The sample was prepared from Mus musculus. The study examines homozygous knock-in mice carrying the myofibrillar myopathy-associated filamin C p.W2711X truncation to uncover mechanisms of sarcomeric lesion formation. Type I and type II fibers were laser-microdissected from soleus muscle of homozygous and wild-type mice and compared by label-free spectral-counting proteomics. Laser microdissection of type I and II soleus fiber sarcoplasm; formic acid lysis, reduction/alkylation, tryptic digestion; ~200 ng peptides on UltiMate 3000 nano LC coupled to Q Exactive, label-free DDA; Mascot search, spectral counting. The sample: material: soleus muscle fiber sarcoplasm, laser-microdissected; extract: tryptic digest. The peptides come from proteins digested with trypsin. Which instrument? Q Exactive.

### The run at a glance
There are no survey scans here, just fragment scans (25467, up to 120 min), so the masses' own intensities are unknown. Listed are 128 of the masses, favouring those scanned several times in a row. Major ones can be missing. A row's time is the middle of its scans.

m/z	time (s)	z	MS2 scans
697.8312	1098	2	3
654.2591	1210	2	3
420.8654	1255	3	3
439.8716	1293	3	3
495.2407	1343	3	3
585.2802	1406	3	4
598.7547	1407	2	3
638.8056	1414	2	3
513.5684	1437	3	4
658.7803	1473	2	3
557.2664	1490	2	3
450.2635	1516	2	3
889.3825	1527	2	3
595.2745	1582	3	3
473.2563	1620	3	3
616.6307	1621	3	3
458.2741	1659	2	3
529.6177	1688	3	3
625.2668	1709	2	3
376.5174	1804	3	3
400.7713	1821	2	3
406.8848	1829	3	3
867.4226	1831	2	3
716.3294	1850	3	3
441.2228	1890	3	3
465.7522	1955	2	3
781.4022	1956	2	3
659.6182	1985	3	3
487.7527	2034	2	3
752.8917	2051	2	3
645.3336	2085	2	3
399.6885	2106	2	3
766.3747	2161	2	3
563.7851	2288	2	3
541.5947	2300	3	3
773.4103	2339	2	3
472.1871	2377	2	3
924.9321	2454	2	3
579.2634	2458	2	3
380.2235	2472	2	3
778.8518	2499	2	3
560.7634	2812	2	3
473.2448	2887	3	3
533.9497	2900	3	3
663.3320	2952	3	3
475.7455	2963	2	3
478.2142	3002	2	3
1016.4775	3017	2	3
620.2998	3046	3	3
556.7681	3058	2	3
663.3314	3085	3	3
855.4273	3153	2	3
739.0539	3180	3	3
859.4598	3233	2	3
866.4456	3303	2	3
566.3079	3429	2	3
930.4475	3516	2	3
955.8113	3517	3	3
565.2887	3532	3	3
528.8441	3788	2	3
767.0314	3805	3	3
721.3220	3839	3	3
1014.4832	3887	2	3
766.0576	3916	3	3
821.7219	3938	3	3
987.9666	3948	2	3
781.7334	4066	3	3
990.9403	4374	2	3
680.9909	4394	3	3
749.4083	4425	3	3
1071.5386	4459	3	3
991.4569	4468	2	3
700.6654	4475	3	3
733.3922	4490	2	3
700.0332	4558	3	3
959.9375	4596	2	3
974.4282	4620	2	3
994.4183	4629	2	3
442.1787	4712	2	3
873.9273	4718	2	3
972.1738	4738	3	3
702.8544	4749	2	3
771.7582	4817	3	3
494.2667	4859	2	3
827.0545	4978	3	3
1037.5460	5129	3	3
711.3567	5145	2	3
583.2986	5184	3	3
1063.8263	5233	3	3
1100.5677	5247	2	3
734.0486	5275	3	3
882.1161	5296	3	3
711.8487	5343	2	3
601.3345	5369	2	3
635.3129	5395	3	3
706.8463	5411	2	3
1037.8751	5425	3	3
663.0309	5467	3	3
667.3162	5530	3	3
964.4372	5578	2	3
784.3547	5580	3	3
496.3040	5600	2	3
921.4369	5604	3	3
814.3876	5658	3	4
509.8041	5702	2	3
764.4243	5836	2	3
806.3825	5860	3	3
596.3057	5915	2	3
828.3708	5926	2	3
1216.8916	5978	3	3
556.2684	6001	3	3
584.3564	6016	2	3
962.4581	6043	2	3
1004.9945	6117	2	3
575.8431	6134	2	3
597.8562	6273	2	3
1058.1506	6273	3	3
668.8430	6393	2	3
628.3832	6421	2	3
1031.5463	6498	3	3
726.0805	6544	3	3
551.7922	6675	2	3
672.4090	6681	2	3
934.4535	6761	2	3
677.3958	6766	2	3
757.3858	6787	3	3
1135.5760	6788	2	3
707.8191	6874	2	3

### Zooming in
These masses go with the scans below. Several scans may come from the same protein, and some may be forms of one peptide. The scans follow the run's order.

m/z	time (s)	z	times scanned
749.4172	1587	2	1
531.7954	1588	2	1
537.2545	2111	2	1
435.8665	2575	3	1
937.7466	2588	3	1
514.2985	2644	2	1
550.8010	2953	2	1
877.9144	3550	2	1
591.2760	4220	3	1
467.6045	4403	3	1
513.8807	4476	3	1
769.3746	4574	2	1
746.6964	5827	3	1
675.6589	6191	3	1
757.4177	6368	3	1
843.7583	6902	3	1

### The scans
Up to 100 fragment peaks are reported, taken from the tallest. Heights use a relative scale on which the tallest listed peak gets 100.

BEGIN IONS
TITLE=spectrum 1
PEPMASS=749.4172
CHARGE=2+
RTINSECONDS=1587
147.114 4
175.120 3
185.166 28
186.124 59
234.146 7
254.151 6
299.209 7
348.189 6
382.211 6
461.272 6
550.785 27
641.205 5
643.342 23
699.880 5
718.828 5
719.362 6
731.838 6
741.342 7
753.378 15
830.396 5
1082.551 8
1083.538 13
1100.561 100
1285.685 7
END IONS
First choice: VLGKPK(+27.99)QEELNSK
Reliability: high, 85%
Alternatives: none
From: Myosin light chain 3 (Myl3, P09542)
Fragment ions:
mz,ion
1100.56,y9
186.12,GK internal
185.17,a2
550.79,y9(2+)
643.34,y11(2+)
753.38,PK(+27.99)QEEL internal
1083.54,y9-NH3
1082.55,y9-H2O
299.21,LGK internal
1285.69,y11
234.15,y2
382.21,PK(+27.99)Q internal
719.36,y6
348.19,y3
461.27,y4
254.15,PK(+27.99) internal
830.40,y7-NH3
699.88,y12(2+)
147.11,y1

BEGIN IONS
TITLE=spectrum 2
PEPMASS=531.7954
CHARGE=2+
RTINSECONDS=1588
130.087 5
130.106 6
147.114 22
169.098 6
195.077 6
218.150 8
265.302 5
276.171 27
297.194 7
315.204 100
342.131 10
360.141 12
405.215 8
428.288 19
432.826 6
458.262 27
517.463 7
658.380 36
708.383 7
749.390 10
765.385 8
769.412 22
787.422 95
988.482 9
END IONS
First choice: FKETELPAK
Reliability: very high, 99%
Alternatives: none
From: Plectin (Plec, Q9QXS1)
Fragment ions:
mz,ion
315.20,y3
787.42,y7
658.38,y6
458.26,y8(2+)
276.17,b2
147.11,y1
769.41,y7-H2O
428.29,y4
360.14,ETE internal
342.13,ETE-H2O internal
405.22,b3
218.15,y2
297.19,y3-H2O
169.10,PA internal
130.09,y1-NH3

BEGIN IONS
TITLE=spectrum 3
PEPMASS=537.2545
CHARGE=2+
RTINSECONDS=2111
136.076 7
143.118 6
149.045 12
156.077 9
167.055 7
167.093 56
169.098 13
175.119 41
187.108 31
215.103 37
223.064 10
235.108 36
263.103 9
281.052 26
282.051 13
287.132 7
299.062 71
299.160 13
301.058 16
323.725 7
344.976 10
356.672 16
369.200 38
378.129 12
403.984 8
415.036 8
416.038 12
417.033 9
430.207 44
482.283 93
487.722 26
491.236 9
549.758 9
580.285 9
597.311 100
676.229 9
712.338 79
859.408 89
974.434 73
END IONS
First choice: no reliable match

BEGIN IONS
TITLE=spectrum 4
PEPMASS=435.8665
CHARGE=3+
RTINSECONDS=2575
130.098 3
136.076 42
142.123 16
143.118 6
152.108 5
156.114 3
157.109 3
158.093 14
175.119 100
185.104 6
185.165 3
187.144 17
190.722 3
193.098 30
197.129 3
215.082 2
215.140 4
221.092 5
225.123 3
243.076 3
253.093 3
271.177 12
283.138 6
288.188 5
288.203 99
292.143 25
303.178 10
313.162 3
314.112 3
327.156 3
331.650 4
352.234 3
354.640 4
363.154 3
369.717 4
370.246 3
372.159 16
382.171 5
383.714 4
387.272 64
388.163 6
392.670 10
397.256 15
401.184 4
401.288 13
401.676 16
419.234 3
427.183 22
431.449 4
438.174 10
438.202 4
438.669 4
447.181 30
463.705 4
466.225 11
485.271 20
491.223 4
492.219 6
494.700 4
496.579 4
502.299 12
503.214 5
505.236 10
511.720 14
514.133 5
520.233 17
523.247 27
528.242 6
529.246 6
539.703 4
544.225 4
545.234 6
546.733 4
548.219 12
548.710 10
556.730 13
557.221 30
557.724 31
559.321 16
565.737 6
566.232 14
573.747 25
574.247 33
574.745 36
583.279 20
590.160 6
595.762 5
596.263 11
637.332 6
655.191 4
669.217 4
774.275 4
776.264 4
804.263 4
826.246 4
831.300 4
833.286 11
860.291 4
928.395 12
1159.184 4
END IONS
First choice: ITYGQC(+57.02)GDVLR + an aluminium ion in place of three protons (+23.958 Da) (site open)
Reliability: high, 90%
Alternatives: none
From: Myosin light chain 3 (Myl3, P09542) (or a close relative)
Fragment ions:
mz,ion
175.12,y1
288.20,y2
387.27,y3
136.08,immonium Y
292.14,y5(2+)
427.18,y7-H2O(2+)
583.28,y5
187.14,a2
372.16,y6(2+)
158.09,y1-NH3
271.18,y2-NH3
928.40,y8
283.14,y5-H2O(2+)
215.14,b2
363.15,y6-H2O(2+)
370.25,y3-NH3
197.13,b2-H2O
157.11,y1-H2O

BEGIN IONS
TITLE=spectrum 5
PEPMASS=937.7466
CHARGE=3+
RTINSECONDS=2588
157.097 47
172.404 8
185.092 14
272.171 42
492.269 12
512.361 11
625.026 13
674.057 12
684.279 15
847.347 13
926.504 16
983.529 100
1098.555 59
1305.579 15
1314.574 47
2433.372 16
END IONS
First choice: SPPDSEAYYGETDSDVDGPATQEKPR
Reliability: high, 90%
Alternatives: none
From: Synaptopodin 2-like protein (Synpo2l, Q8BWB1)
Fragment ions:
mz,ion
983.53,y9
1098.56,y10
157.10,a2
272.17,y2
926.50,y8
684.28,b7
185.09,b2
847.35,b8
492.27,y9(2+)

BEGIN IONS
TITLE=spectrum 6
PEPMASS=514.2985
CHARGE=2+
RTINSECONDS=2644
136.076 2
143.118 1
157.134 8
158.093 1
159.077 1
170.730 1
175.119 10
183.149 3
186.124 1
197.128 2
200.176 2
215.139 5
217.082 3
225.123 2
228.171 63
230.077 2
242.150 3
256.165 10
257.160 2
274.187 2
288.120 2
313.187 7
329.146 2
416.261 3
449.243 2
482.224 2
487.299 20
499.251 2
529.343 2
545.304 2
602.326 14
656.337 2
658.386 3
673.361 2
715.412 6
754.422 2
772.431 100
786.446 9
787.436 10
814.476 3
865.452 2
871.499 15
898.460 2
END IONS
First choice: AGIALDVNVR
Reliability: very high, 99%
Alternatives: none
From: Ankyrin repeat domain-containing protein SOWAHB (Sowahb, Q8BZW2)
Fragment ions:
mz,ion
487.30,y4
602.33,y5
175.12,y1
786.45,y7
313.19,b4
715.41,y6
242.15,b3
274.19,y2
329.15,DVN internal
257.16,y2-NH3
158.09,y1-NH3

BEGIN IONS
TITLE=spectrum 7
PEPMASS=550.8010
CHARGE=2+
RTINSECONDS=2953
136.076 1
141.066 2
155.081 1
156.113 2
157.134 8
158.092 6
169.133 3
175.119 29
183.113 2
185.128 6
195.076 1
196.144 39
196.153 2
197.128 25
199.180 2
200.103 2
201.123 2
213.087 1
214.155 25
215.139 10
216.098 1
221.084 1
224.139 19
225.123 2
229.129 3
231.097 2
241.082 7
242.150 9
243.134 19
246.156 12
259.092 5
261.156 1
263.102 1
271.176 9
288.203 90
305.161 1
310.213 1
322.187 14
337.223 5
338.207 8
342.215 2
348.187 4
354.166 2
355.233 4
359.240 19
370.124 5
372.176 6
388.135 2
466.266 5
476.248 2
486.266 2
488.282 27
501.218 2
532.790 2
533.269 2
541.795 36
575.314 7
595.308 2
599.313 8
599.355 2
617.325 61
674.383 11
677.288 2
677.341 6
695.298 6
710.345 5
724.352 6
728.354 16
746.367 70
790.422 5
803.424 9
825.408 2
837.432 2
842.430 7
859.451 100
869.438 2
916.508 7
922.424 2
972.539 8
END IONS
First choice: QLLEEELAR
Reliability: very high, 99%
Alternatives: none
From: Plectin (Plec, Q9QXS1)
Fragment ions:
mz,ion
859.45,y7
746.37,y6
617.33,y5
541.80,p-H2O(2+)
175.12,y1
488.28,y4
214.16,a2
224.14,b2-H2O
359.24,y3
243.13,LE internal
728.35,y6-H2O
246.16,y2
215.14,LE-CO internal
242.15,b2
599.31,y5-H2O
157.13,LA-CO internal
338.21,b3-NH3
972.54,y8
842.43,y7-NH3
241.08,EE-H2O internal
158.09,y1-NH3
185.13,LA internal
372.18,LEE internal
724.35,b6-H2O
466.27,b4-H2O
259.09,EE internal
370.12,EEE-H2O internal
337.22,b3-H2O
355.23,b3
229.13,y2-NH3
837.43,b7-H2O
354.17,LEE-H2O internal
225.12,b2-NH3
388.14,EEE internal
342.22,y3-NH3
501.22,LEEE internal
595.31,b5-H2O
231.10,EE-CO internal
Probable co-eluting peptide: KAGTQIENIEEDFR (3+), giving y2 322.19, b5 486.27, b6 599.36, y5 695.30, y7 922.42

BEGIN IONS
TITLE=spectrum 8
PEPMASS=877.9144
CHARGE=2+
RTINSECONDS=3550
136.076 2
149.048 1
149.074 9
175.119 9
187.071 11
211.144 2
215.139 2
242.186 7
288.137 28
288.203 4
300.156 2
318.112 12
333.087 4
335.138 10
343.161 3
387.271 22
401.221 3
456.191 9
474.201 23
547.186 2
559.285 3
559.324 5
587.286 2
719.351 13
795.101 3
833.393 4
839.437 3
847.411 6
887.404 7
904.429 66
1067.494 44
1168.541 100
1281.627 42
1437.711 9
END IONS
Against scan 4, this peptide measures about 449.24 Da heavier. Shared peaks include that scan's y1, y2 and y3.
First choice: GEMK(+27.99)ITYGQC(+57.02)GDVLR
Reliability: high, 90%
Alternatives: none
From: Myosin light chain 3 (Myl3, P09542) (or a close relative)
Fragment ions:
mz,ion
1168.54,y10
904.43,y8
1067.49,y9
1281.63,y11
288.14,MK(+27.99) internal
474.20,b4
387.27,y3
719.35,y6
318.11,b3
187.07,b2
456.19,b4-H2O
175.12,y1
1437.71,y12
887.40,y8-NH3
847.41,y7
559.32,y5
833.39,b7-H2O
333.09,C(+57.02)GD internal
288.20,y2
401.22,MK(+27.99)I internal
587.29,b5
215.14,IT internal
136.08,immonium Y

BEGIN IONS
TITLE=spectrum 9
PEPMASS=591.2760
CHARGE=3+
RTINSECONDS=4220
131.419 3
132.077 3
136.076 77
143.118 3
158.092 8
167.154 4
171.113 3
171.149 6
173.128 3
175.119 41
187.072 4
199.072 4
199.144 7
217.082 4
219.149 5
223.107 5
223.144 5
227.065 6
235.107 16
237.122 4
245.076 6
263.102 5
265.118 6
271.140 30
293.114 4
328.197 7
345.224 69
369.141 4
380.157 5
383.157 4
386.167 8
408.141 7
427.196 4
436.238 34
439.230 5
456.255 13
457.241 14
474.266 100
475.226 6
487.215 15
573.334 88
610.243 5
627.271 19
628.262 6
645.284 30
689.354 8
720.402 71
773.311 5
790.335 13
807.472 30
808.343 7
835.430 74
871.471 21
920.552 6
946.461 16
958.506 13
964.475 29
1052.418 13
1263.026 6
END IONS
First choice: (+27.99)-NKDTGTYEDFVEGLR
Reliability: high, 85%
Alternatives: none
From: Myosin light chain 3 (Myl3, P09542)
Fragment ions:
mz,ion
474.27,y4
573.33,y5
136.08,b2(2+)
835.43,y7
720.40,y6
345.22,y3
175.12,y1
645.28,b6
271.14,b2
964.48,y8
627.27,b6-H2O
235.11,b4-H2O(2+)
946.46,y8-H2O
487.22,b4
457.24,y4-NH3
456.26,y4-H2O
790.34,b7-H2O
1052.42,b9
386.17,b3
158.09,y1-NH3
328.20,y3-NH3
808.34,b7
408.14,YED internal
245.08,ED internal
628.26,b6-NH3
265.12,TY internal
227.07,ED-H2O internal
263.10,DF internal
369.14,b3-NH3
217.08,DT internal
293.11,YE internal
237.12,TY-CO internal
199.07,DT-H2O internal
187.07,EG internal
171.11,GL internal
143.12,GL-CO internal

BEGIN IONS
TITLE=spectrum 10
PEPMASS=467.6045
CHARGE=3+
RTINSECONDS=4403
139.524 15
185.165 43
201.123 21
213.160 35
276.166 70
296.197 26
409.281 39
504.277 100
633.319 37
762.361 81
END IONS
First choice: IVITIVEEVETR
Reliability: high, 90%
Alternatives: none
From: Plectin (Plec, Q9QXS1)
Fragment ions:
mz,ion
504.28,y4
762.36,y6
276.17,y2
185.17,a2
409.28,b4-H2O
633.32,y5
213.16,b2

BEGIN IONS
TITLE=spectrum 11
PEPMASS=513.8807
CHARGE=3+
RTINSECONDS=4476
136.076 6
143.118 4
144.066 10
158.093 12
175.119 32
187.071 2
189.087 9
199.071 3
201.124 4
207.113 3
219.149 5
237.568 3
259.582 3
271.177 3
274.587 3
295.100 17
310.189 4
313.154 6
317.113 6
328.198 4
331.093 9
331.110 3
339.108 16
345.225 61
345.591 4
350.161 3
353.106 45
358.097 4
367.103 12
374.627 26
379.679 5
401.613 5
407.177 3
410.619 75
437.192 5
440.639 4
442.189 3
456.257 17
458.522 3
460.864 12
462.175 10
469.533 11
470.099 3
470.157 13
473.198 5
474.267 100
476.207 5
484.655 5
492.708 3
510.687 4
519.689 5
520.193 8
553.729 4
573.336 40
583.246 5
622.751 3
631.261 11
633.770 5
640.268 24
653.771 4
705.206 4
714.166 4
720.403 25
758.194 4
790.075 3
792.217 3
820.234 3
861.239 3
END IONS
Against scan 9, this peptide measures about 232.19 Da lighter. The peaks in common include scan 9's y1, y3, y4, y5 and y6. Moved by the same mass: scan 9's b9 to 820.23 (b7 here).
First choice: DTGTYEDFVEGLR with a calcium ion in place of two protons (+37.947 Da) (unlocalised)
Reliability: high, 90%
Alternatives: none
From: Myosin light chain 3 (Myl3, P09542)
Fragment ions:
mz,ion
474.27,y4
345.23,y3
573.34,y5
175.12,y1
720.40,y6
456.26,y4-H2O
158.09,y1-NH3
189.09,a2
136.08,immonium Y
583.25,y9(2+)
633.77,y10(2+)
705.21,b6
328.20,y3-NH3
653.77,y11-NH3(2+)
820.23,b7
492.71,y8-H2O(2+)
199.07,b2-H2O
271.18,y2-NH3
187.07,EG internal

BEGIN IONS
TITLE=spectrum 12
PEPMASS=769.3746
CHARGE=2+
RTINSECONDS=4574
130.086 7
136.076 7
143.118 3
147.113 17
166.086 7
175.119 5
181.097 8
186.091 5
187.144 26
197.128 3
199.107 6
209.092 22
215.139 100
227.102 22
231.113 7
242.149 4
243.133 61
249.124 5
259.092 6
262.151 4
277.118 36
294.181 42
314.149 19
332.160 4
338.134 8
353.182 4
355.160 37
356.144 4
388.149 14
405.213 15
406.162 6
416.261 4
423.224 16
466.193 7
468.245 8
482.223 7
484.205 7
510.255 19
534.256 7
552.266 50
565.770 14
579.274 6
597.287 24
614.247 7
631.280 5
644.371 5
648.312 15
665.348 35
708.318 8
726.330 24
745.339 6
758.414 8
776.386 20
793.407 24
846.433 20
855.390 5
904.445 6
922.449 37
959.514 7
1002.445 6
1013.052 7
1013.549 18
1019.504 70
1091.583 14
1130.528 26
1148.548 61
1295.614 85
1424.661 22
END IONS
First choice: IEFT(+27.99)PEQIEEFK
Reliability: high, 90%
Alternatives: none
From: Myosin light chain 3 (Myl3, P09542)
Fragment ions:
mz,ion
215.14,a2
1295.61,y10
1019.50,y8
243.13,b2
1148.55,y9
552.27,y4
294.18,y2
922.45,y7
355.16,PEQ internal
277.12,EF internal
665.35,y5
1130.53,y9-H2O
793.41,y6
726.33,PEQIEE internal
597.29,PEQIE internal
227.10,T(+27.99)P internal
209.09,T(+27.99)P-H2O internal
1424.66,y11
776.39,y6-NH3
510.26,y8(2+)
147.11,y1
423.22,y3
405.21,y3-H2O
648.31,y10(2+)
565.77,y9-H2O(2+)
388.15,EFT(+27.99)-H2O internal
338.13,T(+27.99)PE-H2O internal
468.25,PEQI internal
534.26,y4-H2O
130.09,y1-NH3
484.21,T(+27.99)PEQ internal
904.45,y7-H2O
199.11,T(+27.99)P-CO internal
745.34,b6
259.09,EE internal
406.16,EFT(+27.99) internal
855.39,b7-H2O
249.12,EF-CO internal
356.14,T(+27.99)PE internal
242.15,QI internal

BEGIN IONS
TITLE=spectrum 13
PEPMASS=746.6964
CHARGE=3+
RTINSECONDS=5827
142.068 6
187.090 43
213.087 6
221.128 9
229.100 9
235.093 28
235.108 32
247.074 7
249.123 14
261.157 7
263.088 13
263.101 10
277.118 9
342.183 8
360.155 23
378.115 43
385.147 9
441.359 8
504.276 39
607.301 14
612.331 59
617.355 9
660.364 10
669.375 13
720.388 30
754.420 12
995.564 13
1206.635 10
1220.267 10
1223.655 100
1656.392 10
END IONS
First choice: MMDFETFLPMLQHISK(+27.99)NK
Reliability: very low, 35%
Alternatives: none
From: Myosin light chain 3 (Myl3, P09542), if the peptide is right
Fragment ions:
mz,ion
1223.66,y10
612.33,y10(2+)
378.12,b3
504.28,y4
235.11,DF-CO internal
720.39,PMLQHI internal
235.09,a2
249.12,TF internal
607.30,PMLQH internal
995.56,y8
263.09,b2
754.42,y6
263.10,DF internal
1206.64,y10-NH3
660.36,y11-NH3(2+)
277.12,FE internal
221.13,TF-CO internal
229.10,PM internal
617.36,y5
342.18,LPM internal
247.07,MD internal
261.16,y2

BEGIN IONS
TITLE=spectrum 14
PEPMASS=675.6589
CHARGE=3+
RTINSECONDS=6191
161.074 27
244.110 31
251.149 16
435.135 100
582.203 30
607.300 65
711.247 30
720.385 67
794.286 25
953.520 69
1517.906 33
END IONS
First choice: (+57.02)-MMDFETFLPMLQHISK
Reliability: low, 40%
Alternatives: none
From: Myosin light chain 3 (Myl3, P09542), if the peptide is right
Fragment ions:
mz,ion
435.14,b3
953.52,y8
720.39,PMLQHI internal
607.30,PMLQH internal
582.20,b4
711.25,b5
161.07,a1
794.29,b6-H2O
251.15,HI internal

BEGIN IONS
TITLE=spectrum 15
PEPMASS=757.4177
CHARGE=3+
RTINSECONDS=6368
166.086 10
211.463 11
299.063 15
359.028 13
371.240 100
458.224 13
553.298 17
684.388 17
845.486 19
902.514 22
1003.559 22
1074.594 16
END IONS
First choice: PSTATLLLEAQAATGFLVDPVR
Reliability: high, 90%
Alternatives: none
From: Plectin (Plec, Q9QXS1)
Fragment ions:
mz,ion
371.24,y3
902.51,y8
1003.56,y9
845.49,y7
684.39,b7
553.30,b6-H2O
1074.59,y10
458.22,b5

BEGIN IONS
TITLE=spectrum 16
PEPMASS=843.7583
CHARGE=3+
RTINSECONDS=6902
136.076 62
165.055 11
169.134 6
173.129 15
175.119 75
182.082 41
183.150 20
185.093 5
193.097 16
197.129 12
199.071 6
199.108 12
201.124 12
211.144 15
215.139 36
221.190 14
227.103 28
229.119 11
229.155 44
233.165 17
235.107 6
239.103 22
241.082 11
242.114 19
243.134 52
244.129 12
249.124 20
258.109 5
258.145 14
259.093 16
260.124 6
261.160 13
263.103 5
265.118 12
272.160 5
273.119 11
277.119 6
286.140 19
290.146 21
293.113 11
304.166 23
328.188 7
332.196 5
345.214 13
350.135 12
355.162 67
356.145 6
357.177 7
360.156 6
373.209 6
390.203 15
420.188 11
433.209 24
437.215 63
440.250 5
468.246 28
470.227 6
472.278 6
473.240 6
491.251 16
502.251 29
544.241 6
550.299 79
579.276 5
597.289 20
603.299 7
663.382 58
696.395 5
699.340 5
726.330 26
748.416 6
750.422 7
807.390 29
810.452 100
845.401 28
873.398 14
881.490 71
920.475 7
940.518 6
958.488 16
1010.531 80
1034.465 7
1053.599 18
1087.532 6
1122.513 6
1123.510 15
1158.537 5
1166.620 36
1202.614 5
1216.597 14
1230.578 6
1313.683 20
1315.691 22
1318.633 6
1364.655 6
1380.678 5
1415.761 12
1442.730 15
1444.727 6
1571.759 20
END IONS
First choice: IEFTPEQIEEFK(+27.99)EAFLLFDR
Reliability: high, 90%
Alternatives: none
From: Myosin light chain 3 (Myl3, P09542)
Fragment ions:
mz,ion
810.45,y6
1010.53,y8
550.30,y4
175.12,y1
881.49,y7
355.16,PEQ internal
437.22,y3
663.38,y5
243.13,b2
215.14,a2
1166.62,y9
845.40,b7
227.10,PE internal
468.25,PEQI internal
726.33,PEQIEE internal
433.21,EFK(+27.99) internal
304.17,FK(+27.99) internal
290.15,y2
1313.68,y10
597.29,PEQIE internal
249.12,FT internal
286.14,K(+27.99)E internal
233.17,FL-CO internal
259.09,EE internal
491.25,b4
958.49,b8
1442.73,y11
390.20,b3
258.15,K(+27.99)E-CO internal
261.16,FL internal
199.11,TP internal
273.12,y2-NH3
420.19,y3-NH3
241.08,EE-H2O internal
357.18,K(+27.99)EA internal
473.24,b4-H2O
235.11,FD-CO internal
1087.53,b9
277.12,EF internal
332.20,y5(2+)
699.34,b6-H2O
258.11,EQ internal
263.10,FD internal

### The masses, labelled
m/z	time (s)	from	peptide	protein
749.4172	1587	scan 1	VLGKPK(+27.99)QEELNSK	Myl3
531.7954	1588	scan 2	FKETELPAK	Plec
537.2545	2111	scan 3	no label	-
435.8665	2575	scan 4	ITYGQC(+57.02)GDVLR plus an aluminium ion in place of three protons (+23.958 Da), site not determined	Myl3 (or a close relative)
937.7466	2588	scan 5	SPPDSEAYYGETDSDVDGPATQEKPR	Synpo2l
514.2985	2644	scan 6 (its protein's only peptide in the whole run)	AGIALDVNVR	Sowahb (rests on one peptide)
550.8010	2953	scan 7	QLLEEELAR	Plec
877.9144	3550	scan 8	GEMK(+27.99)ITYGQC(+57.02)GDVLR	Myl3 (or a close relative)
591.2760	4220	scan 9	(+27.99)-NKDTGTYEDFVEGLR	Myl3
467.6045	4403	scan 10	IVITIVEEVETR	Plec
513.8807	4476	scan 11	DTGTYEDFVEGLR and a calcium ion in place of two protons (+37.947 Da), position not fixed by the fragments	Myl3
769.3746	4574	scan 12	IEFT(+27.99)PEQIEEFK	Myl3
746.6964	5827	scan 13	MMDFETFLPMLQHISK(+27.99)NK (only a guess)	Myl3, if the peptide is right
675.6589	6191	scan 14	(+57.02)-MMDFETFLPMLQHISK (only a guess)	Myl3, if the peptide is right
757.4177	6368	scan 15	PSTATLLLEAQAATGFLVDPVR	Plec
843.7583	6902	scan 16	IEFTPEQIEEFK(+27.99)EAFLLFDR	Myl3

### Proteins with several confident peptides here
- Scans 1, 4, 8, 9, 11, 12 and 16: 7 peptides of Myosin light chain 3 (Myl3, P09542). These scans cover residues 53-72, 76-90, 104-116 and 133-147 of its 204 residues. 2 of the peptides could also come from a close relative. Scans 13 and 14 may belong here too.
- Scans 2, 7, 10 and 15: 4 peptides of Plectin (Plec, Q9QXS1). These scans cover residues 472-480, 1875-1883, 3431-3442 and 3526-3547 of its 4691 residues.